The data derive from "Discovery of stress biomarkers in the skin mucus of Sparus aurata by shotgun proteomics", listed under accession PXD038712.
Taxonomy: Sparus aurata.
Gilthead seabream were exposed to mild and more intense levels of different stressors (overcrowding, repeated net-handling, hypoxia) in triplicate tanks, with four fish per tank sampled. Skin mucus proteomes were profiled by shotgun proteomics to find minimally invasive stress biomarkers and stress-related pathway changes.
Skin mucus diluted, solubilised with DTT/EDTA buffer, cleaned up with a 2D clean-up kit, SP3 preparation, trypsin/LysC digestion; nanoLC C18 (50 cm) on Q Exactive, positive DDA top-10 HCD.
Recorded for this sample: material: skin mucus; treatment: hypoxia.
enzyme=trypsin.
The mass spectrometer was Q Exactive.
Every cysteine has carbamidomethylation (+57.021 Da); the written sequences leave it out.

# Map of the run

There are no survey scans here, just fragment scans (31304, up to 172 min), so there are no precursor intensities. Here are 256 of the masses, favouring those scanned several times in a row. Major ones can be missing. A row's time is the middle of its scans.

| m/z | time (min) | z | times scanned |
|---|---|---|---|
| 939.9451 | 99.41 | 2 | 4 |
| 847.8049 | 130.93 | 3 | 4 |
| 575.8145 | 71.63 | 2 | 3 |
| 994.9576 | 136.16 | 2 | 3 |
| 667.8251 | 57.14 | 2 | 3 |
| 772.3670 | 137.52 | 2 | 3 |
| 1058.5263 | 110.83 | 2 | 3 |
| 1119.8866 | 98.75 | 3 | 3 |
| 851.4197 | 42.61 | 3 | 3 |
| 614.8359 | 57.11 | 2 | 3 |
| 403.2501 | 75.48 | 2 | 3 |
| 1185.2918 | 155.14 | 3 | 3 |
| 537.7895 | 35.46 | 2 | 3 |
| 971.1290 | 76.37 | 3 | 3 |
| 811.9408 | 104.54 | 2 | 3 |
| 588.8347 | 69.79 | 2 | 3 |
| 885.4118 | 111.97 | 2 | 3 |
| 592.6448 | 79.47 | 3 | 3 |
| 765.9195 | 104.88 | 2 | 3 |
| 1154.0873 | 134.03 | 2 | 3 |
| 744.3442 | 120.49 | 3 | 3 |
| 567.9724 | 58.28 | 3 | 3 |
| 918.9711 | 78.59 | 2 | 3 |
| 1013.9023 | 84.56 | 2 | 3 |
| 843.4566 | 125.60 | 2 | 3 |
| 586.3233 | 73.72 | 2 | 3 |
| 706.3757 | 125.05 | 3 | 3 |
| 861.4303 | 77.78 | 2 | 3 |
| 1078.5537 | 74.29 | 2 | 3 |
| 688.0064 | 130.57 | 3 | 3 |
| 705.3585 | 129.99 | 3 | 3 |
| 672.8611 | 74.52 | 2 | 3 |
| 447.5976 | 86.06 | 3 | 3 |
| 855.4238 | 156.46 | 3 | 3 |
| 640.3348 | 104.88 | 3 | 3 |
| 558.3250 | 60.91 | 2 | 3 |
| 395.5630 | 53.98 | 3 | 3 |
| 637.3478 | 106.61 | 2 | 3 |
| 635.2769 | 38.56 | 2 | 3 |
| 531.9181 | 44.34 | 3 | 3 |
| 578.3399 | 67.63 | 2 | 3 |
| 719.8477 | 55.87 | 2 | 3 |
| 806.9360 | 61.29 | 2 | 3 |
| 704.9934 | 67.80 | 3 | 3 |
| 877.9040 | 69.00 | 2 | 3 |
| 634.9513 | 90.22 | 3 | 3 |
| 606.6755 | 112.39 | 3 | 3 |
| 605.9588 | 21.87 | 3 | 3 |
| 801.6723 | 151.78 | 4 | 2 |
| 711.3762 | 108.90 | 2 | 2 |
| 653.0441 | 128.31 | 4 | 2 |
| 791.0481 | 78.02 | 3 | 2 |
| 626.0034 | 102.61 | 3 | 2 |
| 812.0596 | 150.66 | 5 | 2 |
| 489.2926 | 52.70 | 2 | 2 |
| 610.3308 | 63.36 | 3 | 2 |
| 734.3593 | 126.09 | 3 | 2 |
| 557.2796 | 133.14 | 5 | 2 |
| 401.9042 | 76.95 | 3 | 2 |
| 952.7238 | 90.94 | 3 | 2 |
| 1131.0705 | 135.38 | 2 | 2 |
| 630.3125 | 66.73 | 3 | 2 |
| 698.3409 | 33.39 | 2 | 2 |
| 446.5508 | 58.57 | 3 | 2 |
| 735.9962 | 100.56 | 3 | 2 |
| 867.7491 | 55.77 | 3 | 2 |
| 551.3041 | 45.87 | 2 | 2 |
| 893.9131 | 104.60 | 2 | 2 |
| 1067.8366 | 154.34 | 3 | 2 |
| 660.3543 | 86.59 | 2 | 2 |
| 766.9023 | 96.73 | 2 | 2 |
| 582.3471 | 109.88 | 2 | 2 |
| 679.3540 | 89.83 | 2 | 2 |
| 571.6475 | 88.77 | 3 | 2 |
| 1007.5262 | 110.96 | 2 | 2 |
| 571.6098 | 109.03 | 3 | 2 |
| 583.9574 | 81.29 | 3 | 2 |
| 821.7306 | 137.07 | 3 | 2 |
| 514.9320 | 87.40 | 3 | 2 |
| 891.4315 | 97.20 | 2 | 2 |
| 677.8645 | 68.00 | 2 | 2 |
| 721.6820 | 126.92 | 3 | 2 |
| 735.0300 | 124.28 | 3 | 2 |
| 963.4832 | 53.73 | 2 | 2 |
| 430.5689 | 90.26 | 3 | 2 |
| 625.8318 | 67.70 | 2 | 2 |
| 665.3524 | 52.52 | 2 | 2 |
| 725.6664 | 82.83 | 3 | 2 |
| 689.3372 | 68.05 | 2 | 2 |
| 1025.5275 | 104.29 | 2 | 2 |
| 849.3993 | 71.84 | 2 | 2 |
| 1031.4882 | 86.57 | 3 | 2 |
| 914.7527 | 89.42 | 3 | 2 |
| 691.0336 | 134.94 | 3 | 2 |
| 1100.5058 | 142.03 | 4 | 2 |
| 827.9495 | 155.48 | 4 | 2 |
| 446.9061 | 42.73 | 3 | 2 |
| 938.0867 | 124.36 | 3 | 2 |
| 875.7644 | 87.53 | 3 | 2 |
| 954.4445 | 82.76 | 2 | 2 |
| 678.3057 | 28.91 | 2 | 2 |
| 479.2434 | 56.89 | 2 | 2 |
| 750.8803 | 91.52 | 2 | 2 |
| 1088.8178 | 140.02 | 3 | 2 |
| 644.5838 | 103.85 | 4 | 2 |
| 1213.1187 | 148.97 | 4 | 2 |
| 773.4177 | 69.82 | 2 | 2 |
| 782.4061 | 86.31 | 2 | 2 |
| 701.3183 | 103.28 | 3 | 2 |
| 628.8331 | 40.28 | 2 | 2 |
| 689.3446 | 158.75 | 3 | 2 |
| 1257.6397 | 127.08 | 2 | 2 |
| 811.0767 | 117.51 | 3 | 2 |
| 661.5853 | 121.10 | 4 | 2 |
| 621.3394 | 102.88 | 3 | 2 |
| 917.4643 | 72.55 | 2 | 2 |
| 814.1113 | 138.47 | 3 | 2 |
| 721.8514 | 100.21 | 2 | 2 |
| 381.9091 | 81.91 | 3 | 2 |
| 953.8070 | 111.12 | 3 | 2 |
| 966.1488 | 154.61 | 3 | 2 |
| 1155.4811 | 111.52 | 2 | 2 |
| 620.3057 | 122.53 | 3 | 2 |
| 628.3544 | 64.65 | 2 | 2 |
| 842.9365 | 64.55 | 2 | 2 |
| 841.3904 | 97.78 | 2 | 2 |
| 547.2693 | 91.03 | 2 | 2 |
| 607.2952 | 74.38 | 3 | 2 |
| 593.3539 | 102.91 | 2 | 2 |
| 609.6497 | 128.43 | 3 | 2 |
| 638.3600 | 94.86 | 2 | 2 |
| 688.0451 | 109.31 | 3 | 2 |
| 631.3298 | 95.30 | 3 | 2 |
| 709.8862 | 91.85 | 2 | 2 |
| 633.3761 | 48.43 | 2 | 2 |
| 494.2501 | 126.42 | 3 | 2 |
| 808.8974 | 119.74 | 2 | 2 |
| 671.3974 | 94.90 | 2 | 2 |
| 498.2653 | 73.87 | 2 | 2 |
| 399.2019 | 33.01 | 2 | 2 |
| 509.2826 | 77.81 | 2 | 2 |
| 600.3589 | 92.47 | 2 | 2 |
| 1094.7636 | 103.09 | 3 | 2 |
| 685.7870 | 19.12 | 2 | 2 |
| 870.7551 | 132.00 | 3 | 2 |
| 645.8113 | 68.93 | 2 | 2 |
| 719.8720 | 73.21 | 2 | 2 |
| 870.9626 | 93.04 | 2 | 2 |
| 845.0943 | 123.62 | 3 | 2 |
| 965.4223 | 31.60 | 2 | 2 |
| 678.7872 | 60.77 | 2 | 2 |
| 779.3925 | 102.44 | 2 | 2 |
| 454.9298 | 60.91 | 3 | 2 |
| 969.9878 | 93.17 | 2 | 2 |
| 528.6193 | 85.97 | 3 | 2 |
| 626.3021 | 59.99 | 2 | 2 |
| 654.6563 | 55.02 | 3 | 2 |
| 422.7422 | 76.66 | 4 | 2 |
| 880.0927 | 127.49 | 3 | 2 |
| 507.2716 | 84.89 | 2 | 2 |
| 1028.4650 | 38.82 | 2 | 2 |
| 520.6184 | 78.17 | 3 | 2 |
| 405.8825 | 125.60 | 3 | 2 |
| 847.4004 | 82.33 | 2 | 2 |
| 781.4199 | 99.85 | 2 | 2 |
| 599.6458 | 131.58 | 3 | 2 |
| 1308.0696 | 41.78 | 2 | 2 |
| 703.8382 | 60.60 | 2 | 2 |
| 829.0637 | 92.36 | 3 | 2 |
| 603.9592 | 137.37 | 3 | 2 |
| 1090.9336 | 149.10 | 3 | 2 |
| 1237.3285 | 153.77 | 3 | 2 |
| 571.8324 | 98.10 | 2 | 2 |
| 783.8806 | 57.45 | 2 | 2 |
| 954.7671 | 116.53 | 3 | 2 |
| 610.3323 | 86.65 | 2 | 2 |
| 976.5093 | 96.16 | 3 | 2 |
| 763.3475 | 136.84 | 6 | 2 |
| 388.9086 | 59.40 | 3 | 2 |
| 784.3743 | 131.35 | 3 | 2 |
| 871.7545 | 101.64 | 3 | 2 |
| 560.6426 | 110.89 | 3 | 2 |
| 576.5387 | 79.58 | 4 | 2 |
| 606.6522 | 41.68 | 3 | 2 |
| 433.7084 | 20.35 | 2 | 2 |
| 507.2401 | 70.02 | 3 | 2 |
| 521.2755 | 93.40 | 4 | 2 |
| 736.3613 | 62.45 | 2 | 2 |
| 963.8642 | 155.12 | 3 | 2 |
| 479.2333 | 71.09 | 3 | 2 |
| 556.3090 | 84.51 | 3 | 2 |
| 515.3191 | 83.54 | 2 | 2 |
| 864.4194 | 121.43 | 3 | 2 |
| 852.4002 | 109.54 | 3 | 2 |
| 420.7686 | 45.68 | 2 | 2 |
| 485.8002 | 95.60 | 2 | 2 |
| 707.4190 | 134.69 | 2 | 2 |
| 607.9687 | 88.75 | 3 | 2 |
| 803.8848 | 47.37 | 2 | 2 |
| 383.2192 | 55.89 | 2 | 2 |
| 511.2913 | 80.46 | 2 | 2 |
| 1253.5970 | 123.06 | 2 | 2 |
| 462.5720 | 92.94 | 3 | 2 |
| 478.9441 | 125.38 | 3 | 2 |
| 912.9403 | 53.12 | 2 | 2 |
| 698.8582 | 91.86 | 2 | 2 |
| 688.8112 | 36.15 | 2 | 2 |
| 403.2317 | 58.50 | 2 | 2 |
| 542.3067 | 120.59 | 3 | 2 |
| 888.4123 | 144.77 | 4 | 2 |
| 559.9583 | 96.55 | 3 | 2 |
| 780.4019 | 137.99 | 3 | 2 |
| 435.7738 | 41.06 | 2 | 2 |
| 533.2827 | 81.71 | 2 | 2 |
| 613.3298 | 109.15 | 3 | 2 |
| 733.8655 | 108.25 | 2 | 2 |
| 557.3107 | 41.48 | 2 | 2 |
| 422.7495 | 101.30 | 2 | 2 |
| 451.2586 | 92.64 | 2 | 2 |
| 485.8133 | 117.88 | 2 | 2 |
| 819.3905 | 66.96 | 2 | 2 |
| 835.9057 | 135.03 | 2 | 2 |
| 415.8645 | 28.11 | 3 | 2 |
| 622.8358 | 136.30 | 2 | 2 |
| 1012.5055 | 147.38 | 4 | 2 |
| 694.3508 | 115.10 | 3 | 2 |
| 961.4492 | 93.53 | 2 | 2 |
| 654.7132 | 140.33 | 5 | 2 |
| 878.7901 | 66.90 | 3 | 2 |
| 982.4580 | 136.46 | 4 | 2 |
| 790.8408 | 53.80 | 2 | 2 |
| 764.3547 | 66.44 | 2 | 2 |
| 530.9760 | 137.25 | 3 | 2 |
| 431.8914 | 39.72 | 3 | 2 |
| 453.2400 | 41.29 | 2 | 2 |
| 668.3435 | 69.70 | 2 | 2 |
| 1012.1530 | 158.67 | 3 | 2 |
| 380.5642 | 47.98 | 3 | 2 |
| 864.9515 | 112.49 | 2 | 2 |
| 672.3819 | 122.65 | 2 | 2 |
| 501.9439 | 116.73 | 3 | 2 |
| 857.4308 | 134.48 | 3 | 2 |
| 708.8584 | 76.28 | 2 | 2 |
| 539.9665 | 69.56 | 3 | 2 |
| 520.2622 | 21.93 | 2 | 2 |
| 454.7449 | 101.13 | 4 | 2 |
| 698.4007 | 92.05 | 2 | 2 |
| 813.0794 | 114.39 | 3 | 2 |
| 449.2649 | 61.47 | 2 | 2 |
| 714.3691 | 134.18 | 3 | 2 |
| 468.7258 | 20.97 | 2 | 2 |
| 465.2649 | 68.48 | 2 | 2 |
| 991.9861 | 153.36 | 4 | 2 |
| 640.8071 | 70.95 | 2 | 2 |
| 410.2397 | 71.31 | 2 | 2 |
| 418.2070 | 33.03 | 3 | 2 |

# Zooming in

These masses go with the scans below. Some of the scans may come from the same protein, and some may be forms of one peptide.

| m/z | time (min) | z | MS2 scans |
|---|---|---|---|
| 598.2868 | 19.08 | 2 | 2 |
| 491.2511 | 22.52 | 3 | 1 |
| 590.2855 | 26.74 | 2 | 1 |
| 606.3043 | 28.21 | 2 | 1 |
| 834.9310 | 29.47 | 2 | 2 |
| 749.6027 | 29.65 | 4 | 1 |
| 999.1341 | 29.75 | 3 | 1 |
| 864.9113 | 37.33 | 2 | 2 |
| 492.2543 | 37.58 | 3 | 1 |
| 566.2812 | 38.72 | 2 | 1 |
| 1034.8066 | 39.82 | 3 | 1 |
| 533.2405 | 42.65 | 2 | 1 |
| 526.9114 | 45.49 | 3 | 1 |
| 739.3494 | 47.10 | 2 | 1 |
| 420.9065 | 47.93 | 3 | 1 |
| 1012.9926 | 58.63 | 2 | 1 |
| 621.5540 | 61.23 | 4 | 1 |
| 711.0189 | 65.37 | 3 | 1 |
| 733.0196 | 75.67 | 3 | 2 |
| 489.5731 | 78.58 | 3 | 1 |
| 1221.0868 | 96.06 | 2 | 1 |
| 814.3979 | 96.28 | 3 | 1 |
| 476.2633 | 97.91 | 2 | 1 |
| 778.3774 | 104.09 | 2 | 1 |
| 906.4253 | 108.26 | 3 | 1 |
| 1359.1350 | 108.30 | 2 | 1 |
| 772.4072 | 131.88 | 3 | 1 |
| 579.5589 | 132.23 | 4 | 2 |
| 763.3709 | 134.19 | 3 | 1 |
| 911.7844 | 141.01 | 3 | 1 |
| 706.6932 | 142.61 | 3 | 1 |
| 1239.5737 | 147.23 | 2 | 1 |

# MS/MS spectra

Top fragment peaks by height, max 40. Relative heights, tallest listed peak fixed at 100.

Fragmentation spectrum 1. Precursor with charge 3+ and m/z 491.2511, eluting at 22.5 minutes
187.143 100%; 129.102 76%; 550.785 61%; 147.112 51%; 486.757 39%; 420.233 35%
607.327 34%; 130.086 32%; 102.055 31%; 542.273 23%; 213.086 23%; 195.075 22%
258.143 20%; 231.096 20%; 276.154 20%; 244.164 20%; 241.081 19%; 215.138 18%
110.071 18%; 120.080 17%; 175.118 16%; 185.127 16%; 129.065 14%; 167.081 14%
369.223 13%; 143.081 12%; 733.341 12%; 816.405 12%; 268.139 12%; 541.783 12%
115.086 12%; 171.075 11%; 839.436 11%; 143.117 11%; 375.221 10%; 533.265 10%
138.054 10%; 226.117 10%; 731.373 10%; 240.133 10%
Ranked matches:
#1 EEIQRPNTEVEK [0.99]
Annotated peaks: a1 = 102.055, y1-H2O = 129.102, y1-NH3 = 130.086, y1 = 147.112, a2 = 231.096, b2-H2O = 241.081, y2-H2O = 258.143, y2 = 276.154, y3 = 375.221, y8 2+ = 486.757, y9-H2O 2+ = 541.783, y9-NH3 2+ = 542.273, y9 2+ = 550.785, y10 2+ = 607.327, y7 = 816.405

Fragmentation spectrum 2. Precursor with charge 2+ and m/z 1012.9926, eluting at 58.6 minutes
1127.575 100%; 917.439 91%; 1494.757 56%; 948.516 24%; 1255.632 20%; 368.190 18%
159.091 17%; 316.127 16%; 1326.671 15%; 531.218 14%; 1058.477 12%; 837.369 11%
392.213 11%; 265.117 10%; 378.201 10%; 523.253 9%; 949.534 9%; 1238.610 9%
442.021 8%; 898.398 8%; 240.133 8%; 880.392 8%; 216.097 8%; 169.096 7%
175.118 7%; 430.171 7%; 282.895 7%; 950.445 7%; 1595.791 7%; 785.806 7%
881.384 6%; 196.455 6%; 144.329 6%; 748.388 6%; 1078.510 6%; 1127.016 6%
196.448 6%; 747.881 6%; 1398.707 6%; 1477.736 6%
Ranked matches:
#1 WENTPAAQPIPTGSGSQAGR [0.90]
Annotated peaks: imm(W) = 159.091, int(PA) = 169.096, y1 = 175.118, int(NT) = 216.097, int(PAA) = 240.133, b2 = 316.127, int(PAAQ) = 368.190, b3 = 430.171, b4 = 531.218, y16 2+ = 747.881, y16 2+ isotope = 748.388, b8-H2O = 880.392, b8 = 898.398, y10 = 917.439, y12 = 1127.575, y13-NH3 = 1238.610, y13 = 1255.632, y14 = 1326.671, y16-NH3 = 1477.736, y16 = 1494.757, y17 = 1595.791

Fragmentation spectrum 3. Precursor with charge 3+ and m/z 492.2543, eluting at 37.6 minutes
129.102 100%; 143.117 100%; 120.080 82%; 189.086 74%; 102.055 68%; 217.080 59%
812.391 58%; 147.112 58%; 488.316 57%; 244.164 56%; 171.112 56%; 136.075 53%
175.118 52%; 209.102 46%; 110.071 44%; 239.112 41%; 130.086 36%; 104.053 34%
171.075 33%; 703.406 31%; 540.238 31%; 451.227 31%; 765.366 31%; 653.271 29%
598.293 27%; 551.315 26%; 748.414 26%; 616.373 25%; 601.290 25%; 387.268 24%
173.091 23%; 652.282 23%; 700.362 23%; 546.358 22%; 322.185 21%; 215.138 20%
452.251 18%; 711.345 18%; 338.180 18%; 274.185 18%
Ranked matches:
#1 AHLEFESDSALKK [0.99]
Annotated peaks: imm(E) = 102.055, imm(H) = 110.071, imm(F) = 120.080, y1-H2O = 129.102, y1-NH3 = 130.086, y1 = 147.112, b2 = 209.102, b3 = 322.185, b4 = 451.227, y5 = 546.358, b5 = 598.293, y7 = 748.414

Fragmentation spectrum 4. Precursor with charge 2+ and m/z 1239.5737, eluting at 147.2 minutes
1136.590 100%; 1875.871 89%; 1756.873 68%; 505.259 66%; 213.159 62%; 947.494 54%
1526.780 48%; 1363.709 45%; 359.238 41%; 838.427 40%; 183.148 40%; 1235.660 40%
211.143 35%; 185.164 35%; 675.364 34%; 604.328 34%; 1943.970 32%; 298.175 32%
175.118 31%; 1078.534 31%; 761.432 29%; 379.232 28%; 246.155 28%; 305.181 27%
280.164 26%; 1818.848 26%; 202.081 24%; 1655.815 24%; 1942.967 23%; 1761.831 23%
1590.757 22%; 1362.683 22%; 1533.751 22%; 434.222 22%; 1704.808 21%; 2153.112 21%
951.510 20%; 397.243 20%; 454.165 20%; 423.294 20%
Ranked matches:
#1 NSNSSIGGGGGGGGGGGGLMGEMSAILAR [0.99]
Annotated peaks: y1 = 175.118, b2 = 202.081, y2 = 246.155, y3 = 359.238, y7 = 761.432, y9 = 947.494, y10 = 1078.534, y14 = 1362.683, y17 = 1533.751, y18 = 1590.757, y20 = 1704.808, y21 = 1761.831, y22 = 1818.848, y23 = 1875.871

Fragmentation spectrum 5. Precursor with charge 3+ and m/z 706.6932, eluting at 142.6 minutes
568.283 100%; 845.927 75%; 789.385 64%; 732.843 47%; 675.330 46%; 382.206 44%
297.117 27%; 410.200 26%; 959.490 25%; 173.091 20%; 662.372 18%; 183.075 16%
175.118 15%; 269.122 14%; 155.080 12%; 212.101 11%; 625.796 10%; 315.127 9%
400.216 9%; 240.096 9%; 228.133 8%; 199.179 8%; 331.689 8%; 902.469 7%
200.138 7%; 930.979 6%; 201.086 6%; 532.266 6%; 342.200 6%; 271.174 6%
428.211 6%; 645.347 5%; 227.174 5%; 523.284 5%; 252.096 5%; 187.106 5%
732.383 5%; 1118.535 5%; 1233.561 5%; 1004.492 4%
Ranked matches:
#1 EAGGILLDVDGGPFDLMSRR [0.99]
Annotated peaks: int(GP) = 155.080, a2 = 173.091, y1 = 175.118, b2-H2O = 183.075, int(IL-CO) = 199.179, b2 = 201.086, int(GGP) = 212.101, int(IL) = 227.174, int(GGI) = 228.133, b3-H2O = 240.096, b4-H2O = 297.117, b4 = 315.127, y5 2+ = 331.689, int(LLD) = 342.200, a5 = 400.216, b5-H2O = 410.200, b5 = 428.211, b6-H2O = 523.284, y4-NH3 = 532.266, y10 2+ = 568.283, y11 2+ = 625.796, y5-NH3 = 645.347, y5 = 662.372, y12 2+ = 675.330, y13 2+ = 732.843, y14 2+ = 789.385, y15 2+ = 845.927, y16 2+ = 902.469, y17 2+ = 930.979, y18 2+ = 959.490, y8-NH3 = 1004.492, y10-NH3 = 1118.535, y11-NH3 = 1233.561

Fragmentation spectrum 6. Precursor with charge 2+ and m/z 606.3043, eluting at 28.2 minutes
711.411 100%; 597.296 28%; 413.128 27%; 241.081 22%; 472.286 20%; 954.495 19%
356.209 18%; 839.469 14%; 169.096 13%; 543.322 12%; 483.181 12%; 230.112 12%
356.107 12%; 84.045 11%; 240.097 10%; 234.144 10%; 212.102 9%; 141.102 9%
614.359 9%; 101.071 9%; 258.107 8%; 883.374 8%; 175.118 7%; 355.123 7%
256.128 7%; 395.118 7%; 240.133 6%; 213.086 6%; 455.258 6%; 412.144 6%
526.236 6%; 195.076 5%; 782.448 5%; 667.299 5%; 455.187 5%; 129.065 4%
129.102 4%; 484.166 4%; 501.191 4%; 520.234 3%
Ranked matches:
#1 QEDGAPAAPISR [0.99]
Annotated peaks: imm(E-H2O) = 84.045, a1 = 101.071, int(GA) = 129.065, int(AP-CO) = 141.102, int(AP) = 169.096, y1 = 175.118, a2 = 230.112, b2-H2O = 240.097, int(APA) = 240.133, b2-NH3 = 241.081, b2 = 258.107, b3-H2O = 355.123, b3-NH3 = 356.107, y7 2+ = 356.209, b4-H2O = 412.144, b4-NH3 = 413.128, y4-NH3 = 455.258, y4 = 472.286, b5-H2O = 483.181, b5-NH3 = 484.166, b5 = 501.191, y5 = 543.322, precursor-H2O 2+ = 597.296, y6 = 614.359, y7 = 711.411, y8 = 782.448, y9 = 839.469, y10 = 954.495

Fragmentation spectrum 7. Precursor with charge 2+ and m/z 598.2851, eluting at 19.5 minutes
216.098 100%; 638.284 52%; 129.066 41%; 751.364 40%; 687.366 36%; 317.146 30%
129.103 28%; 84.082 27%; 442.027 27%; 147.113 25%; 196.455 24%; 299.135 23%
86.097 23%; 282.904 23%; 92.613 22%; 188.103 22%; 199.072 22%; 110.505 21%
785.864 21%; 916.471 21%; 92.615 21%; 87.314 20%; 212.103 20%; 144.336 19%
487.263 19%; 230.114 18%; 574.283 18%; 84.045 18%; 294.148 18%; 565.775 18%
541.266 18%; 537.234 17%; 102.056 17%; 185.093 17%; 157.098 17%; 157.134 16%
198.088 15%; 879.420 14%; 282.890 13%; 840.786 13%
Ranked matches:
#1 TNTQLTNEM[+15.9949]K [0.99]
Annotated peaks: imm(E-H2O) = 84.045, imm(K-NH3) = 84.082, imm(L/I) = 86.097, imm(E) = 102.056, y1-H2O = 129.103, y1 = 147.113, a2 = 188.103, b2-H2O = 198.088, b2-NH3 = 199.072, int(TQ-H2O) = 212.103, b2 = 216.098, int(TQ) = 230.114, y2 = 294.148, b3-H2O = 299.135, b3 = 317.146, y4 = 537.234, b5-NH3 = 541.266, y5-CH4SO = 574.283, y5 = 638.284, y6-CH4SO = 687.366, y6 = 751.364, y7 = 879.420, y8-CH4SO = 916.471

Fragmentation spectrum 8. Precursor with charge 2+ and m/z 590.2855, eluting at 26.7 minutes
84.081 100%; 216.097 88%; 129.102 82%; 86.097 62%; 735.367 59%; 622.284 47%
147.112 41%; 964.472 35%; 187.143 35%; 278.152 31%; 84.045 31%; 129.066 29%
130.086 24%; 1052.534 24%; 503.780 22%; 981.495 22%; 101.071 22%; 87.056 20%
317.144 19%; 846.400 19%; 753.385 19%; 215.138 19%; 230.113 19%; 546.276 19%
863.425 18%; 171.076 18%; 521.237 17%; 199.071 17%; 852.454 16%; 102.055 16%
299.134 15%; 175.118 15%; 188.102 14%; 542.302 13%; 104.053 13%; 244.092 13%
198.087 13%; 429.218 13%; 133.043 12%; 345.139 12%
Compared with scan 7, this peptide measures about 16.00 Da lighter. The peaks in common include that scan's b2, b3 and y1. Shifted by that mass: that scan's y2 to 278.152, y4 to 521.237, y5 to 622.284, y6 to 735.367, y7 to 863.425.
Ranked matches:
#1 TNTQLTNEMK [0.99]
Annotated peaks: imm(E-H2O) = 84.045, imm(K-NH3) = 84.081, imm(L/I) = 86.097, imm(N) = 87.056, imm(Q) = 101.071, imm(E) = 102.055, imm(M) = 104.053, y1-H2O = 129.102, y1-NH3 = 130.086, y1 = 147.112, int(LT-CO) = 187.143, a2 = 188.102, b2-H2O = 198.087, b2-NH3 = 199.071, int(LT) = 215.138, b2 = 216.097, int(TQ) = 230.113, int(NE) = 244.092, y2 = 278.152, b3-H2O = 299.134, b3 = 317.144, int(TNE) = 345.139, y4 = 521.237, y5 = 622.284, y6 = 735.367, y7-NH3 = 846.400, y7 = 863.425, y8 = 964.472

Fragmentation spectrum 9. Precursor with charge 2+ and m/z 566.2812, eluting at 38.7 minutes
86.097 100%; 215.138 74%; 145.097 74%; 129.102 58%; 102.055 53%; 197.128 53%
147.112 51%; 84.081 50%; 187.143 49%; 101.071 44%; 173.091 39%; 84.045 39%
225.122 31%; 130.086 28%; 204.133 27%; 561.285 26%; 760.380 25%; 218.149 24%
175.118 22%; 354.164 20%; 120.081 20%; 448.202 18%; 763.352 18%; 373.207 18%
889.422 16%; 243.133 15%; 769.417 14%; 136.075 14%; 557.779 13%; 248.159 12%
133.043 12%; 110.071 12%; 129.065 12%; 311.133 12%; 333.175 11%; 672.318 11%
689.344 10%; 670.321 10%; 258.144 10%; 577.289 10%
Ranked matches:
#1 ESQELEQLR [0.50]
Annotated peaks: imm(E-H2O) = 84.045, imm(L/I) = 86.097, imm(Q) = 101.071, a1 = 102.055, y1 = 175.118, precursor-NH3 2+ = 557.779, y6-H2O = 769.417

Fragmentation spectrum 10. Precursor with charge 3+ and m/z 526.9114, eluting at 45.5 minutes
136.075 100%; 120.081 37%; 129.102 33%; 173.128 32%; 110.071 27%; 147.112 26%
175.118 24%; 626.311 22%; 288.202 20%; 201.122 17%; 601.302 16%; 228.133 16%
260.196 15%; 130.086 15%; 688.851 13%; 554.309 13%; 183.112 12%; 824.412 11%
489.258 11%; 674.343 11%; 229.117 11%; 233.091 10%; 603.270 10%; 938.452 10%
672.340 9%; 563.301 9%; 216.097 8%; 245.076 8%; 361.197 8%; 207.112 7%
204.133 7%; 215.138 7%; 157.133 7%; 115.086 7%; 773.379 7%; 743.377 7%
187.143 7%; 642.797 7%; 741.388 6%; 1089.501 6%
Ranked matches:
#1 YNQATNNFHQWR [0.90]
Annotated peaks: imm(H) = 110.071, imm(F) = 120.081, imm(Y) = 136.075, y1 = 175.118, y2 = 361.197, y3 = 489.258, y4 = 626.311, y10-NH3 2+ = 642.797, y5 = 773.379

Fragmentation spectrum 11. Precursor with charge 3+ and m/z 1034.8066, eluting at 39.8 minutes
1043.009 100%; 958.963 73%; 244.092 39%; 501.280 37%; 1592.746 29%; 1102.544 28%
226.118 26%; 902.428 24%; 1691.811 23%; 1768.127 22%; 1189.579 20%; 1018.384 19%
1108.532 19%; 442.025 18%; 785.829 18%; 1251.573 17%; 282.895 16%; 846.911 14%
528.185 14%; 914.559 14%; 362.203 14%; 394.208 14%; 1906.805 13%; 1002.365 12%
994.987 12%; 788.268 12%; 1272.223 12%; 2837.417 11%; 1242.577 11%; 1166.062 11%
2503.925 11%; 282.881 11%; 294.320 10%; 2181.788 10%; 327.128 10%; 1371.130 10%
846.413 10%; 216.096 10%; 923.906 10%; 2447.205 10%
Ranked matches:
#1 NETEQGNNMPAPQVTSSQSSLSSHQTTNK [0.90]
Annotated peaks: a2 = 216.096, int(PQ) = 226.118, b2 = 244.092, b3-H2O = 327.128, y3 = 362.203, int(PAPQ) = 394.208, y16 2+ = 846.413, y16 2+ isotope = 846.911, y8 = 902.428, y18 2+ = 958.963, b9 = 1018.384, y20 2+ = 1043.009, y10 = 1102.544, y21 2+ = 1108.532, y11 = 1189.579, y24-NH3 2+ = 1242.577, y15 = 1592.746, y16 = 1691.811

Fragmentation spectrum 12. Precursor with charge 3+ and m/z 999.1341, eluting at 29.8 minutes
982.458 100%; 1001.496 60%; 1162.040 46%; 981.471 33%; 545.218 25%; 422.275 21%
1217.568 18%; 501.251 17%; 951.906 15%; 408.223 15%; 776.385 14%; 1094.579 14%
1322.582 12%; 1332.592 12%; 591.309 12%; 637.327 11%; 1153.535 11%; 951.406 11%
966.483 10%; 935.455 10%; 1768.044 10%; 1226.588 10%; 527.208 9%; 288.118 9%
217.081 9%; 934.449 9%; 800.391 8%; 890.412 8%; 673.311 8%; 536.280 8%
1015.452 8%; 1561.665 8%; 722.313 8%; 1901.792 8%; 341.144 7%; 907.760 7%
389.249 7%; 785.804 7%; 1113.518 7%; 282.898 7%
Ranked matches:
#1 AADTGEKPPVKPQDNDDSEPQGQSDTIR [0.90]
Annotated peaks: int(DT) = 217.081, int(ADT) = 288.118, b4-H2O = 341.144, y3 = 389.249, int(KPPV) = 422.275, y9 2+ = 501.251, b6-H2O = 527.208, b6 = 545.218, y5 = 591.309, b7 = 673.311, y7 = 776.385, y17 2+ = 951.406, y17 2+ isotope = 951.906, b10 = 966.483, y9 = 1001.496, y18 2+ = 1015.452, b11 = 1094.579, y20 2+ = 1113.518, y21-NH3 2+ = 1153.535, y21 2+ = 1162.040, y11 = 1217.568, y12 = 1332.592, y14 = 1561.665, y17 = 1901.792

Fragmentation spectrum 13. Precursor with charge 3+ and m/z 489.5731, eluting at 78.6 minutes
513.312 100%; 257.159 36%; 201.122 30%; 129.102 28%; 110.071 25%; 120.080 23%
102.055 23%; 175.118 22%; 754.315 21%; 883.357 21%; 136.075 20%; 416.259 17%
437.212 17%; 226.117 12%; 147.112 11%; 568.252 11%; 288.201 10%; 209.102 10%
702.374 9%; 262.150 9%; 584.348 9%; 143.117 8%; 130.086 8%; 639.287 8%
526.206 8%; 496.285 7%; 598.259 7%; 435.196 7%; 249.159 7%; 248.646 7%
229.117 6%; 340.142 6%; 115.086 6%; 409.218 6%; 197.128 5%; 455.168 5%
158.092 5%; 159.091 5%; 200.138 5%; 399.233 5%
Ranked matches:
#1 DLAHMADEAPQLR [0.99]
Annotated peaks: imm(E) = 102.055, imm(H) = 110.071, y1-NH3 = 158.092, y1 = 175.118, a2 = 201.122, int(AH) = 209.102, int(PQ) = 226.117, b2 = 229.117, y4-NH3 2+ = 248.646, y4 2+ = 257.159, y2 = 288.201, int(AHM) = 340.142, y3-NH3 = 399.233, a4 = 409.218, y3 = 416.259, b4 = 437.212, int(HMAD) = 455.168, y4-NH3 = 496.285, y4 = 513.312, b5 = 568.252, y5 = 584.348, b6 = 639.287, b7 = 754.315, b8 = 883.357

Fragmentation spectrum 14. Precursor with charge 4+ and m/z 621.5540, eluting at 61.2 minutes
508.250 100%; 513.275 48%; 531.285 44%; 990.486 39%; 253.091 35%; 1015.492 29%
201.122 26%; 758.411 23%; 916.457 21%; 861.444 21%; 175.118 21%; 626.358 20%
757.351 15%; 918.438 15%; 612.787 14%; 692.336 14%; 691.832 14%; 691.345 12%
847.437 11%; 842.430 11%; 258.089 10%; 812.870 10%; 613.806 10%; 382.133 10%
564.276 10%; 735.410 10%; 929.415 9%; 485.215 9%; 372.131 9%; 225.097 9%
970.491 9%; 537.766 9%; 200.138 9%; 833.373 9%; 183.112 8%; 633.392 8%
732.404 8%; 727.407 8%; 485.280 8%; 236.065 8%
Ranked matches:
#1 RINELTDQMEEEHRIANEQK [0.90]
Annotated peaks: a4 = 485.280, b4 = 513.275, b5 = 626.358, y11 2+ = 691.832, y11 2+ isotope = 692.336, b6 = 727.407, y12 2+ = 757.351, y13-NH3 2+ = 812.870, b7 = 842.430, y15 2+ = 929.415, b8 = 970.491
Likely also present: DLPCNLPTTGR/2 at m/z 622.31, with y1 = 175.118, y5 = 531.285, y7 = 758.411, y8 = 918.438, y9 = 1015.492

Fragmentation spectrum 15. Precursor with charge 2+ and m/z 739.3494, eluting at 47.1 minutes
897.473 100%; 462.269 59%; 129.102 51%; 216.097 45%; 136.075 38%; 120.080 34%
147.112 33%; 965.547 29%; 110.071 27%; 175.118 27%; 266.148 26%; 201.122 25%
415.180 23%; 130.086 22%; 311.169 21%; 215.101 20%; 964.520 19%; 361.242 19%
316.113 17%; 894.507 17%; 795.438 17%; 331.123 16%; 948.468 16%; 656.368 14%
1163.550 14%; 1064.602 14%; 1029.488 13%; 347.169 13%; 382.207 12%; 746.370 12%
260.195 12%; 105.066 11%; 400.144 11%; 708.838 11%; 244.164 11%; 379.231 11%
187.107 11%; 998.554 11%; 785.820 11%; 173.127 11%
Ranked matches:
#1 SQDSYPGSPSLSPR [0.90]
Annotated peaks: imm(Y) = 136.075, y1 = 175.118, b2 = 216.097, b3 = 331.123, b4-H2O = 400.144, y6 = 656.368, y9 = 897.473
Likely also present: VDEAVAVLQAHQAK/2 at m/z 739.90, with y1 = 147.112, b2 = 215.101, b4 = 415.180, y7 = 795.438, y8 = 894.507, y9 = 965.547

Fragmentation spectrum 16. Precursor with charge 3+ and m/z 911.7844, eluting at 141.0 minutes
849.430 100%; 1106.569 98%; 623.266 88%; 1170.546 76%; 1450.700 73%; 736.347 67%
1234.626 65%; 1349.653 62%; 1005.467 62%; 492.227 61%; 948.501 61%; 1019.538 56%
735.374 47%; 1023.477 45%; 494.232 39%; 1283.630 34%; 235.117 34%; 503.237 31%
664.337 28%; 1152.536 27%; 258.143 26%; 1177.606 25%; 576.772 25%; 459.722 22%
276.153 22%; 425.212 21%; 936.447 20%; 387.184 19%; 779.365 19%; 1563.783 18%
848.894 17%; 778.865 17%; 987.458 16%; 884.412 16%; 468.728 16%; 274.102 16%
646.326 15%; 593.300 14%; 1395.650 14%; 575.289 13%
Ranked matches:
#1 PHGTVTAANSSFLTDGASAVLIMSEEK [0.98]
Annotated peaks: b2 = 235.117, y2-H2O = 258.143, int(TDG) = 274.102, y2 = 276.153, y3-H2O = 387.184, b9 2+ = 425.212, b10-H2O 2+ = 459.722, b10 2+ = 468.728, y4 = 492.227, b11-H2O 2+ = 503.237, b6-H2O = 575.289, b12-H2O 2+ = 576.772, b6 = 593.300, y5 = 623.266, b7-H2O = 646.326, b7 = 664.337, b8 = 735.374, y6 = 736.347, b16 2+ = 778.865, b16 2+ isotope = 779.365, b18-H2O 2+ = 848.894, b19-H2O 2+ = 884.412, b10 = 936.447, y8 = 948.501, b11-H2O = 1005.467, y9 = 1019.538, b11 = 1023.477, y10 = 1106.569, b12-H2O = 1152.536, b12 = 1170.546, y11 = 1177.606, y12 = 1234.626, b13 = 1283.630, y13 = 1349.653, y14 = 1450.700, y15 = 1563.783

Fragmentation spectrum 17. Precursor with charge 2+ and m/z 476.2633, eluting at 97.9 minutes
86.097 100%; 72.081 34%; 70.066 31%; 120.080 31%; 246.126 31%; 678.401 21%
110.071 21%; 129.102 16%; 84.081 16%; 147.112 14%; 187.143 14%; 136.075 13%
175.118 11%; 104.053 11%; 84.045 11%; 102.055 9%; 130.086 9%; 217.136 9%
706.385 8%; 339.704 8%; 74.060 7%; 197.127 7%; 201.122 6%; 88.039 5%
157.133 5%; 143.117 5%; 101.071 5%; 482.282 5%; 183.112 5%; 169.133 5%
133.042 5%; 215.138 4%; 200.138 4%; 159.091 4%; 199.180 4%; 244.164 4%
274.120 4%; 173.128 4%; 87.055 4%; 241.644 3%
Ranked matches: not identified

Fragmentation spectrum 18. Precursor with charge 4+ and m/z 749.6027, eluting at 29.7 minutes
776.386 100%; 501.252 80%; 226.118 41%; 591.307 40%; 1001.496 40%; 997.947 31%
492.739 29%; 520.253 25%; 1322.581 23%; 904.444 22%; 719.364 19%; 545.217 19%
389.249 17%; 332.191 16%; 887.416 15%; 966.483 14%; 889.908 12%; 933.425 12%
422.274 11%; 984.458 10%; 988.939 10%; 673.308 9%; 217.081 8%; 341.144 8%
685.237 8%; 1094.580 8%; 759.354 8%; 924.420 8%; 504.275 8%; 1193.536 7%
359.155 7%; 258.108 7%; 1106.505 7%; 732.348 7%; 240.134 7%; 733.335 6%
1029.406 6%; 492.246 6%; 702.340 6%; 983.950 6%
Same neutral mass as scan 12, in a different charge state and at about the same time. Shared peaks include scan 12's b7, b10, b11, y3, y5, y7, y9 and y9 2+.
Ranked matches:
#1 AADTGEKPPVKPQDNDDSEPQGQSDTIR [0.99]
Annotated peaks: int(DT) = 217.081, int(PQ) = 226.118, b3 = 258.108, b4-H2O = 341.144, b4 = 359.155, y3 = 389.249, int(KPPV) = 422.274, y9-H2O 2+ = 492.246, y9-NH3 2+ = 492.739, y9 2+ = 501.252, y4 = 504.275, b6 = 545.217, y5 = 591.307, b7 = 673.308, int(PQDNDD) = 685.237, y6-NH3 = 702.340, y6 = 719.364, y7-NH3 = 759.354, y7 = 776.386, y8-NH3 = 887.416, b17 2+ = 889.908, y8 = 904.444, b18-H2O 2+ = 924.420, b18 2+ = 933.425, b10 = 966.483, b19-H2O 2+ = 988.939, b19 2+ = 997.947, y9 = 1001.496, b11 = 1094.580

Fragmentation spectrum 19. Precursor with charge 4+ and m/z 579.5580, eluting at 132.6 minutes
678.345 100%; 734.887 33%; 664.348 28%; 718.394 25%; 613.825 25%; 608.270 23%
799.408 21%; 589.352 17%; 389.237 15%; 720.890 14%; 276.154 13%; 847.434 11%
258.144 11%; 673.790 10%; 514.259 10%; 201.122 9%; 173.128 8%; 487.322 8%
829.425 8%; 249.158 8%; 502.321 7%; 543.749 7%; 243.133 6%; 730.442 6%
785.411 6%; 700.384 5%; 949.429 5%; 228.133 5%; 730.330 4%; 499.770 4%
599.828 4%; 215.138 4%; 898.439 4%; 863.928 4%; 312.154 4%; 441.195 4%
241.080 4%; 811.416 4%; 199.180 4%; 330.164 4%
Ranked matches:
#1 LREDSQLRVEELEESLLEK [0.99]
Annotated peaks: int(SL-CO) = 173.128, int(SL) = 201.122, int(EL-CO) = 215.138, int(EL) = 243.133, y2-H2O = 258.144, y2 = 276.154, int(ESL-H2O) = 312.154, int(ESL) = 330.164, y3 = 389.237, b8 2+ = 499.770, y4 = 502.321, b4 = 514.259, y5 = 589.352, b10 2+ = 613.825, b11 2+ = 678.345, y6-H2O = 700.384, y6 = 718.394, b12 2+ = 734.887, y13-NH3 2+ = 785.411, b13 2+ = 799.408, y7-H2O = 829.425, y7 = 847.434, b14 2+ = 863.928, b15-H2O 2+ = 898.439

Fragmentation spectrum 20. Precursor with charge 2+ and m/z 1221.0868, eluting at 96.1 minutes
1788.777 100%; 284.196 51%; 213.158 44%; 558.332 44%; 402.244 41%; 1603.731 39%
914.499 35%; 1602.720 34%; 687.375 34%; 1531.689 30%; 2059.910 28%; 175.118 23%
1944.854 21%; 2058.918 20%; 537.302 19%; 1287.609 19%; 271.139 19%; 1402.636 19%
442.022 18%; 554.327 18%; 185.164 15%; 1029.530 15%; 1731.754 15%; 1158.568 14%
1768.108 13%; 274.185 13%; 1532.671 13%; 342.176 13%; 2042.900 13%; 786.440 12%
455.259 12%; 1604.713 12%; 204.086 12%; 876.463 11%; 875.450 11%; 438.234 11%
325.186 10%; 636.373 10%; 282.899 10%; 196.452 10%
Ranked matches:
#1 VLAVNGVGEAEDEEDQVEGVQVR [0.90]
Annotated peaks: y1 = 175.118, a2 = 185.164, b2 = 213.158, int(VNG) = 271.139, y2 = 274.185, b3 = 284.196, int(AVNG) = 342.176, y3 = 402.244, b6-NH3 = 537.302, b6 = 554.327, y5 = 558.332, b7-NH3 = 636.373, y6 = 687.375, y7 = 786.440, y8 = 914.499, y9 = 1029.530, y10 = 1158.568, y11 = 1287.609, y12 = 1402.636, y13 = 1531.689, y14 = 1602.720, y14 isotope = 1603.731, y15 = 1731.754, y16 = 1788.777, y18 = 1944.854, y19 = 2058.918, y19 isotope = 2059.910

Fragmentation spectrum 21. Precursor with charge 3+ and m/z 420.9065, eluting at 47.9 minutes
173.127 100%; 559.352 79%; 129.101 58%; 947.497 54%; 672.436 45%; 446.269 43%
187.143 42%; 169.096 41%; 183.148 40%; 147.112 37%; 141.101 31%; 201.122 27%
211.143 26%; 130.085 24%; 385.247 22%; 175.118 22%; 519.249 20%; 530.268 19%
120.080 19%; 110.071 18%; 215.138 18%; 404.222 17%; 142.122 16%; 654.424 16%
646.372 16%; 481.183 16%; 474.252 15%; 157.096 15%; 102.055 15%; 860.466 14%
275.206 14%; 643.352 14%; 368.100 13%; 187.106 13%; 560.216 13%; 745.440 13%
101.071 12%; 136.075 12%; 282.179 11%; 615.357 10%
Ranked matches:
#1 ITVSDVEEIKK [0.99]
Annotated peaks: imm(E) = 102.055, y1-H2O = 129.101, y1-NH3 = 130.085, y1 = 147.112, a2 = 187.143, b2 = 215.138, y2 = 275.206, y8 2+ = 474.252, y5 = 646.372, y6 = 745.440, y7 = 860.466, y8 = 947.497
Likely also present: APIIAVTR/2 at m/z 420.77, with b2 = 169.096, y1 = 175.118, b3 = 282.179, y4 = 446.269, y5 = 559.352, y6 = 672.436

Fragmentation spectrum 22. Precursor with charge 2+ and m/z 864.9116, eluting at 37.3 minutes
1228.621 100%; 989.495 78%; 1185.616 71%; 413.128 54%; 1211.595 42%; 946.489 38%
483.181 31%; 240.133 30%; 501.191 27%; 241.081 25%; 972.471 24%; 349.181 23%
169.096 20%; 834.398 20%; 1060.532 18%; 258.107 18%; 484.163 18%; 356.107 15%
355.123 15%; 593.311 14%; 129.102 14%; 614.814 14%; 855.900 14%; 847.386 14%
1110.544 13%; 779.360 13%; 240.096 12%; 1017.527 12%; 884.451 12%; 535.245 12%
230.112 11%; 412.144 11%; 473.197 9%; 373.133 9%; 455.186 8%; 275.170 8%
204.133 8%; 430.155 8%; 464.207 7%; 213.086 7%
Compared with scan 6, the neutral mass is about 517.21 Da heavier. Shared peaks include scan 6's b2 and b5. Moved by the same mass, divided by the ion's charge: that scan's y4 to 989.495 (y9 here), y5 to 1060.532 (y10 here), y7 to 1228.621 (y12 here), y7 2+ to 614.814 (y12 2+ here).
Ranked matches:
#1 QEDGAPAAPISR[+0.9840]ADSSR [0.90]
Annotated peaks: int(AP) = 169.096, a2 = 230.112, b2-H2O = 240.096, int(APA) = 240.133, b2-NH3 = 241.081, b2 = 258.107, y3 = 349.181, b3-H2O = 355.123, b3-NH3 = 356.107, b3 = 373.133, b4-H2O = 412.144, b4-NH3 = 413.128, b4 = 430.155, y4 = 464.207, a5 = 473.197, b5-H2O = 483.181, b5-NH3 = 484.163, b5 = 501.191, y5 = 535.245, y12 2+ = 614.814, y7 = 779.360, precursor-H2O 2+ = 855.900, y9-NH3 = 972.471, y9 = 989.495, y10 = 1060.532, y12-NH3 = 1211.595, y12 = 1228.621

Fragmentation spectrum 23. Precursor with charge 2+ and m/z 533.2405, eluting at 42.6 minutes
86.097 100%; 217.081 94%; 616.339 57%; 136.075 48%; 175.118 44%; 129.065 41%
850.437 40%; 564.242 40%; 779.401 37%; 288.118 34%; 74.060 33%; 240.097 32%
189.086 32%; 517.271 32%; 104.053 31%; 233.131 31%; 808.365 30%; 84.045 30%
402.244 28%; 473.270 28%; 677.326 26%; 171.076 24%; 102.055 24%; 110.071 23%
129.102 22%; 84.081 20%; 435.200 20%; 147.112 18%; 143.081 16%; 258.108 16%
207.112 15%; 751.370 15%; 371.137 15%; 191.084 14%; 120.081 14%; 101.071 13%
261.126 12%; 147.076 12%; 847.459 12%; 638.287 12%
Ranked matches:
#1 EQMIEMER [0.95]
Annotated peaks: imm(E-H2O) = 84.045, imm(L/I) = 86.097, imm(Q) = 101.071, a1 = 102.055, imm(M) = 104.053, y1 = 175.118, b2-H2O = 240.097, b2 = 258.108, b3-H2O = 371.137, y3 = 435.200, y4 = 564.242, y5 = 677.326, y6 = 808.365

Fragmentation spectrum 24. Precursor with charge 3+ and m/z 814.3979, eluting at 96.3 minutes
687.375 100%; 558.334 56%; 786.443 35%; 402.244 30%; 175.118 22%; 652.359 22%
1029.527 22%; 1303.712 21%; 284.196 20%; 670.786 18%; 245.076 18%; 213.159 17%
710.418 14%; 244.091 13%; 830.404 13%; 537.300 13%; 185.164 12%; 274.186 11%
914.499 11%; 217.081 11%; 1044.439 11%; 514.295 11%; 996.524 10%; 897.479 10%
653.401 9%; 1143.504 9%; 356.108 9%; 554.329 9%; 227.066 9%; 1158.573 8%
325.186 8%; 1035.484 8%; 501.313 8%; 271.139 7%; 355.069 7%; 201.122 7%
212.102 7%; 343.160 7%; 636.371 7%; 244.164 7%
The same neutral mass as scan 20, in a different charge state and at about the same time. Recurring here: scan 20's y2, y3, y5, y6, y7, y8, y9 and y10.
Ranked matches:
#1 VLAVNGVGEAEDEEDQVEGVQVR [0.99]
Annotated peaks: y1 = 175.118, a2 = 185.164, b2 = 213.159, int(ED-CO) = 217.081, int(ED-H2O) = 227.066, int(DQ) = 244.091, int(ED) = 245.076, int(VNG) = 271.139, y2 = 274.186, b3 = 284.196, int(DQV) = 343.160, y3 = 402.244, y4 = 501.313, b6-NH3 = 537.300, b6 = 554.329, y5 = 558.334, b7-NH3 = 636.371, b7 = 653.401, y6 = 687.375, b8 = 710.418, y7 = 786.443, y8-NH3 = 897.479, y8 = 914.499, y9 = 1029.527, y10 = 1158.573

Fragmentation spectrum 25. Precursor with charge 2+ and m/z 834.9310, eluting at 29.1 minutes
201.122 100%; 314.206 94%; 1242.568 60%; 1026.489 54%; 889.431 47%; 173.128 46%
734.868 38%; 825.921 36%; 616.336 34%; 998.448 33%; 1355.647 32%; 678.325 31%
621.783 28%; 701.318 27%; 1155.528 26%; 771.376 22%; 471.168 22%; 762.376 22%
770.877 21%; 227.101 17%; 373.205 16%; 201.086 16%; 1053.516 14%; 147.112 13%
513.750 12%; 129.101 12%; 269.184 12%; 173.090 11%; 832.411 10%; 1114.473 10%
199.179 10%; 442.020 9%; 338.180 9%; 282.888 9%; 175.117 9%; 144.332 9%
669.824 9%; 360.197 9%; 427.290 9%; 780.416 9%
Ranked matches:
#1 SIIISEHGTDRSPEK [0.99]
Annotated peaks: y1-H2O = 129.101, y1 = 147.112, a2 = 173.128, b2 = 201.122, int(PE) = 227.101, b3 = 314.206, y3 = 373.205, b4 = 427.290, y9 2+ = 513.750, y5 = 616.336, y11 2+ = 621.783, y12 2+ = 678.325, y13 2+ = 734.868, b7 = 780.416, precursor-H2O 2+ = 825.921, y7 = 832.411, y8 = 889.431, y9 = 1026.489, b10 = 1053.516, y10 = 1155.528, y11 = 1242.568, y12 = 1355.647

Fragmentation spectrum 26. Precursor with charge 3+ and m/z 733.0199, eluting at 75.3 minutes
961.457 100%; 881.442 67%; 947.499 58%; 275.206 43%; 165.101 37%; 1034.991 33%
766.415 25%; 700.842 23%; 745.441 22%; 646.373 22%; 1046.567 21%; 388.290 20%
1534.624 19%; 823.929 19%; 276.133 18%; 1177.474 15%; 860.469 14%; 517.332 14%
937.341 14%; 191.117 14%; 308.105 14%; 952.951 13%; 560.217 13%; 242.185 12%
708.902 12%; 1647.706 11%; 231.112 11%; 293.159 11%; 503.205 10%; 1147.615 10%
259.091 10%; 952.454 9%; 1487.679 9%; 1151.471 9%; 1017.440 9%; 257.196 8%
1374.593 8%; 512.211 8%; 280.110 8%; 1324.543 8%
Relative to scan 21, the neutral mass is about 936.34 Da heavier. Recurring here: that scan's y2, y5, y6, y7 and y8. Moved by the same mass: scan 21's b2 to 1151.471 (b10 here).
Ranked matches:
#1 GAFCDDDRITVSDVEEIKK [0.99]
Annotated peaks: int(IK) = 242.185, y2-H2O = 257.196, int(EE) = 259.091, y2 = 275.206, b3 = 276.133, int(FC-CO) = 280.110, int(FC) = 308.105, y3 = 388.290, y4 = 517.332, y5 = 646.373, y12 2+ = 708.902, y6 = 745.441, y13 2+ = 766.415, y14 2+ = 823.929, y7 = 860.469, y15 2+ = 881.442, b8 = 937.341, y8 = 947.499, y16-H2O 2+ = 952.454, y16-NH3 2+ = 952.951, y16 2+ = 961.457, y17 2+ = 1034.991, y9 = 1046.567, y10 = 1147.615, b10 = 1151.471

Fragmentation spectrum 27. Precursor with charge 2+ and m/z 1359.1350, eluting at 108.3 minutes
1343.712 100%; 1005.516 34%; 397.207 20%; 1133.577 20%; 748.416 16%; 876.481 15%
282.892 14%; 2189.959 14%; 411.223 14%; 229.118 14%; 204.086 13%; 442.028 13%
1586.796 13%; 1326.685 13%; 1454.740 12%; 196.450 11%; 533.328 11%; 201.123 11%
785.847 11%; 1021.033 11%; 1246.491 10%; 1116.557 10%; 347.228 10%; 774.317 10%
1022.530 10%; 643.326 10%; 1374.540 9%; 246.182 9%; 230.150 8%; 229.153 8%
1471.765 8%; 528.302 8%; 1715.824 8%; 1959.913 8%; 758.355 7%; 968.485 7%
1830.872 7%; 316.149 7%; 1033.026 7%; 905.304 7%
Ranked matches:
#1 LDLSVDDEDEDQPLQEQTNSVTKV [0.99]
Annotated peaks: a2 = 201.123, b2 = 229.118, y2-NH3 = 229.153, int(TK) = 230.150, y2 = 246.182, int(DLS) = 316.149, y3 = 347.228, b4-H2O = 411.223, b5 = 528.302, y5 = 533.328, b6 = 643.326, y7 = 748.416, b7 = 758.355, y8 = 876.481, y9 = 1005.516, y10-NH3 = 1116.557, y10 = 1133.577, b11 = 1246.491, y12-NH3 = 1326.685, y12 = 1343.712, b12 = 1374.540, y13-NH3 = 1454.740, y13 = 1471.765, y14 = 1586.796, y15 = 1715.824, y16 = 1830.872, y17 = 1959.913, y19 = 2189.959

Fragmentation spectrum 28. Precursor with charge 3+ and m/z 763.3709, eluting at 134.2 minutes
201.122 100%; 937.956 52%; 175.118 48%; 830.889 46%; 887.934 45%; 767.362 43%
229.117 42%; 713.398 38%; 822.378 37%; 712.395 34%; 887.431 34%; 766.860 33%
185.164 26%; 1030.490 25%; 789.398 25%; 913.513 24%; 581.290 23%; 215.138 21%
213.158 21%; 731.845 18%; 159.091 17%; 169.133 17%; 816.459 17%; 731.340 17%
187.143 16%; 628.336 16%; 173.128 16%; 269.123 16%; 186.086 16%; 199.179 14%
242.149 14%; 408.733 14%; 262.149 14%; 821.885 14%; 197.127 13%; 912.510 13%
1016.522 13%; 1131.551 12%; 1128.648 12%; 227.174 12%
Ranked matches:
#1 DLGQTIQAANDTEDLRWWR [0.99]
Annotated peaks: imm(W) = 159.091, y1 = 175.118, int(GQ) = 186.086, int(TI-CO) = 187.143, int(TI-H2O) = 197.127, a2 = 201.122, int(TI) = 215.138, b2 = 229.117, int(IQ) = 242.149, y5 2+ = 408.733, y8 2+ = 581.290, y11 2+ = 731.340, y11 2+ isotope = 731.845, y12 2+ = 766.860, y12 2+ isotope = 767.362, y5 = 816.459, y13-H2O 2+ = 821.885, y13-NH3 2+ = 822.378, y13 2+ = 830.889, y14 2+ = 887.431, y14 2+ isotope = 887.934, y15 2+ = 937.956, y17 2+ = 1030.490

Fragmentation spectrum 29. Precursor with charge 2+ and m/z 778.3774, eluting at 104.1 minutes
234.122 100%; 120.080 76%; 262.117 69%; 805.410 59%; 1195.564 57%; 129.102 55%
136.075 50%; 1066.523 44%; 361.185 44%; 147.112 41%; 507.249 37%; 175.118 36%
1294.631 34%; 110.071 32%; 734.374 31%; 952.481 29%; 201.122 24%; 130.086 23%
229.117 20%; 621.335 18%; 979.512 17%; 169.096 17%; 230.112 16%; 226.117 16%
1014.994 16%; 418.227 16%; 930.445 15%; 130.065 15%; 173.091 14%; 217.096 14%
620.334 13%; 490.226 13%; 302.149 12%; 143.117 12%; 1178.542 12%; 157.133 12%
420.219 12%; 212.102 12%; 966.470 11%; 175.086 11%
Ranked matches:
#1 NFVENFANISGTSR [0.99]
Annotated peaks: imm(F) = 120.080, y1 = 175.118, int(IS) = 201.122, int(VE) = 229.117, a2 = 234.122, b2 = 262.117, b3 = 361.185, y4 = 420.219, b4 = 490.226, y5 = 507.249, y6 = 620.334, y7 = 734.374, y8 = 805.410, y9 = 952.481, y10 = 1066.523, y11-NH3 = 1178.542, y11 = 1195.564, y12 = 1294.631

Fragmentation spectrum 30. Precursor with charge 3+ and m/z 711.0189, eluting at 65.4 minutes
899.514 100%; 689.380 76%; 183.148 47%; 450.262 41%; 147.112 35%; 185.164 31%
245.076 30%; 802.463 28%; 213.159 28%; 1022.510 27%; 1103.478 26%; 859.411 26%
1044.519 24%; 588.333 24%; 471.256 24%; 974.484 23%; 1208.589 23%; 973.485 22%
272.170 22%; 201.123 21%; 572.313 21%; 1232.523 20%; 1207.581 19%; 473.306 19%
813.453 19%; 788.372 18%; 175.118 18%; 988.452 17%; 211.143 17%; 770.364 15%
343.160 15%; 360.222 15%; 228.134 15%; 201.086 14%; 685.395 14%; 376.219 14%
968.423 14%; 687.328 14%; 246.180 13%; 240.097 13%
Ranked matches:
#1 KNEVSETAEDEPITDLNVK [0.99]
Annotated peaks: y1 = 147.112, int(PI-CO) = 183.148, int(AE) = 201.086, int(PI) = 211.143, int(LN) = 228.134, int(ED) = 245.076, y2 = 246.180, int(NEV) = 343.160, y3 = 360.222, y8 2+ = 450.262, b4 = 471.256, y4 = 473.306, y5 = 588.333, b6 = 687.328, y6 = 689.380, b7-H2O = 770.364, b7 = 788.372, y7 = 802.463, b8 = 859.411, y8 = 899.514, b9 = 988.452, b10 = 1103.478, b11 = 1232.523
Likely also present: VLYACQLTAQPR/2 at m/z 710.37, with y1 = 175.118, b2 = 213.159, y2 = 272.170, b3 = 376.219, y5 = 572.313, y6 = 685.395, y7 = 813.453, y8 = 973.485, y9 = 1044.519, y10 = 1207.581

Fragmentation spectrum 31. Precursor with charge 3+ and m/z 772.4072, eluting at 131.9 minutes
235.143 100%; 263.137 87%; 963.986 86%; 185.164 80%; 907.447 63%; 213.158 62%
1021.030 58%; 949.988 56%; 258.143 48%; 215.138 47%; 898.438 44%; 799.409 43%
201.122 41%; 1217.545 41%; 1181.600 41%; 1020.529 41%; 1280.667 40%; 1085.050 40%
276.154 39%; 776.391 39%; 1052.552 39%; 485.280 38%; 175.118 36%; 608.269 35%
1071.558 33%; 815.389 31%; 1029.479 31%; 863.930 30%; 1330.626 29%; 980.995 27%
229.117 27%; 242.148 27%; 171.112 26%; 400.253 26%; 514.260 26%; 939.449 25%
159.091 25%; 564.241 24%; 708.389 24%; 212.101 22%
The same neutral mass as scan 19, in a different charge state. Recurring here: scan 19's b4, b13 2+, b14 2+ and y2.
Ranked matches:
#1 LREDSQLRVEELEESLLEK [0.90]
Annotated peaks: y2-H2O = 258.143, y2 = 276.154, int(SQLR) = 485.280, b4 = 514.260, b13 2+ = 799.409, b14 2+ = 863.930, b15-H2O 2+ = 898.438, b15 2+ = 907.447, y16-H2O 2+ = 949.988, b16 2+ = 963.986, b17 2+ = 1020.529, b17 2+ isotope = 1021.030, y9-H2O = 1071.558, b18 2+ = 1085.050

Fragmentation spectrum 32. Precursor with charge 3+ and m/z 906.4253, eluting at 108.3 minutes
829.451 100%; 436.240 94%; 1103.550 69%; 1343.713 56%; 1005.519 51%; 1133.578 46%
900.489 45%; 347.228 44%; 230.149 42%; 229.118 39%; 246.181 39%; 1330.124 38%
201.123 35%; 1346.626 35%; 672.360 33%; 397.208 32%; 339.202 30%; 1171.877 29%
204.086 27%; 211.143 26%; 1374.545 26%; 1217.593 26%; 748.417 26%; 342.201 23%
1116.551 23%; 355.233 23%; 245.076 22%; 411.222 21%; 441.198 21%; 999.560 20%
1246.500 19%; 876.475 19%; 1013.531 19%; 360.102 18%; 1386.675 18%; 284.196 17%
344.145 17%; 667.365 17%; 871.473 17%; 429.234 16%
The same neutral mass as scan 27, at another charge and at about the same time. Shared peaks include scan 27's b12, y2, y3, y7, y8, y9, y10 and y12.
Ranked matches:
#1 LDLSVDDEDEDQPLQEQTNSVTKV [0.90]
Annotated peaks: a2 = 201.123, b2 = 229.118, y2 = 246.181, int(QPL) = 339.202, b3 = 342.201, y3 = 347.228, int(DDE) = 360.102, b4-H2O = 411.222, b4 = 429.234, y12 2+ = 672.360, y7 = 748.417, y8 = 876.475, y9 = 1005.519, y10-NH3 = 1116.551, y10 = 1133.578, b11 = 1246.500, y12 = 1343.713, b12 = 1374.545

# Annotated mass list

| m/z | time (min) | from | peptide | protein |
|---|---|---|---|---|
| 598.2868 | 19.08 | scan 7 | TNTQLTNEM[+15.9949]K | Myosin tail domain-containing protein (A0A671VLB5) |
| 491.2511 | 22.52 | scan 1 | EEIQRPNTEVEK | lsp1a |
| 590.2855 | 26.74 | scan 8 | TNTQLTNEMK | Myosin tail domain-containing protein (A0A671VLB5) |
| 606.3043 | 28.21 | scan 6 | QEDGAPAAPISR | vaspb |
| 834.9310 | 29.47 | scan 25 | SIIISEHGTDRSPEK | Inositol-1-monophosphatase (A0A671WGG2) |
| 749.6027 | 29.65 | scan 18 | AADTGEKPPVKPQDNDDSEPQGQSDTIR | vaspb |
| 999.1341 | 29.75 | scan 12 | AADTGEKPPVKPQDNDDSEPQGQSDTIR | vaspb |
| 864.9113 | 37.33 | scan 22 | QEDGAPAAPISR[+0.9840]ADSSR | vaspb |
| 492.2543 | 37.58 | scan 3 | AHLEFESDSALKK | LMO7 |
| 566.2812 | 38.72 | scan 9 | ESQELEQLR (only a guess) | lsp1a, if the peptide is right |
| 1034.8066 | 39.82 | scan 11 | NETEQGNNMPAPQVTSSQSSLSSHQTTNK | Myosin tail domain-containing protein (A0A671VLB5) |
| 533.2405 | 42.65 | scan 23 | EQMIEMER | Myosin tail domain-containing protein (A0A671VLB5) |
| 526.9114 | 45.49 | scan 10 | YNQATNNFHQWR | vaspb |
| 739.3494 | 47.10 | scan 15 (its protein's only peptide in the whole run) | SQDSYPGSPSLSPR | RANBP10 (rests on one peptide) |
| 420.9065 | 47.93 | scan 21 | ITVSDVEEIKK | Inositol-1-monophosphatase (A0A671WGG2) |
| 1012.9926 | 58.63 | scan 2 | WENTPAAQPIPTGSGSQAGR | VPS36 |
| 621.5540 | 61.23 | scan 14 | RINELTDQMEEEHRIANEQK | Myosin tail domain-containing protein (A0A671VLB5) |
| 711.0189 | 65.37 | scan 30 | KNEVSETAEDEPITDLNVK | OXR1 |
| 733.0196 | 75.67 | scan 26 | GAFCDDDRITVSDVEEIKK | Inositol-1-monophosphatase (A0A671WGG2) |
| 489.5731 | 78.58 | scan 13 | DLAHMADEAPQLR | NAA10 |
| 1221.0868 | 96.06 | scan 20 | VLAVNGVGEAEDEEDQVEGVQVR | PACSIN3 |
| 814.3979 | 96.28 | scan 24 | VLAVNGVGEAEDEEDQVEGVQVR | PACSIN3 |
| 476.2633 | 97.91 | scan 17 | not assigned | - |
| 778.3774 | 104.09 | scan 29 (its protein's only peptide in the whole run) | NFVENFANISGTSR | ELP2 (rests on one peptide) |
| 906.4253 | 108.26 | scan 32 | LDLSVDDEDEDQPLQEQTNSVTKV | Myosin tail domain-containing protein (A0A671VLB5) |
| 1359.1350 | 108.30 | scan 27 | LDLSVDDEDEDQPLQEQTNSVTKV | Myosin tail domain-containing protein (A0A671VLB5) |
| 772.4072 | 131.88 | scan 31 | LREDSQLRVEELEESLLEK | Myosin tail domain-containing protein (A0A671VLB5) |
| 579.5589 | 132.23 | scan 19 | LREDSQLRVEELEESLLEK | Myosin tail domain-containing protein (A0A671VLB5) |
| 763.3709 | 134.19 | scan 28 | DLGQTIQAANDTEDLRWWR | PACSIN3 |
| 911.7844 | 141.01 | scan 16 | PHGTVTAANSSFLTDGASAVLIMSEEK | HADHB |
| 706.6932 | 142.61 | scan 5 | EAGGILLDVDGGPFDLMSRR | Inositol-1-monophosphatase (A0A671WGG2) |
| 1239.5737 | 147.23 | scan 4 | NSNSSIGGGGGGGGGGGGLMGEMSAILAR | vaspb |

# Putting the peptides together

- Scans 4, 6, 10, 12, 18 and 22: 5 peptides of Vasodilator-stimulated phosphoprotein (vaspb, A0A671V2Q8). These scans cover residues 72-83, 268-313 and 317-344 of its 426 residues.
- Scans 5, 21, 25 and 26: 4 peptides of Inositol-1-monophosphatase (LOC115570187, A0A671WGG2). These scans cover residues 141-174 and 233-252 of its 284 residues.
- Scans 7, 8, 11, 14, 19, 23, 27, 31 and 32: 6 peptides of Myosin tail domain-containing protein (LOC115593208, A0A671VLB5). These scans cover residues 216-244, 634-643, 647-654, 774-792, 980-999 and 1072-1095 of its 1095 residues.
- Scans 20, 24 and 28: 2 peptides of Protein kinase C and casein kinase substrate in neurons 3 (PACSIN3, A0A671VSE8). These scans cover residues 284-302 and 382-404 of its 459 residues.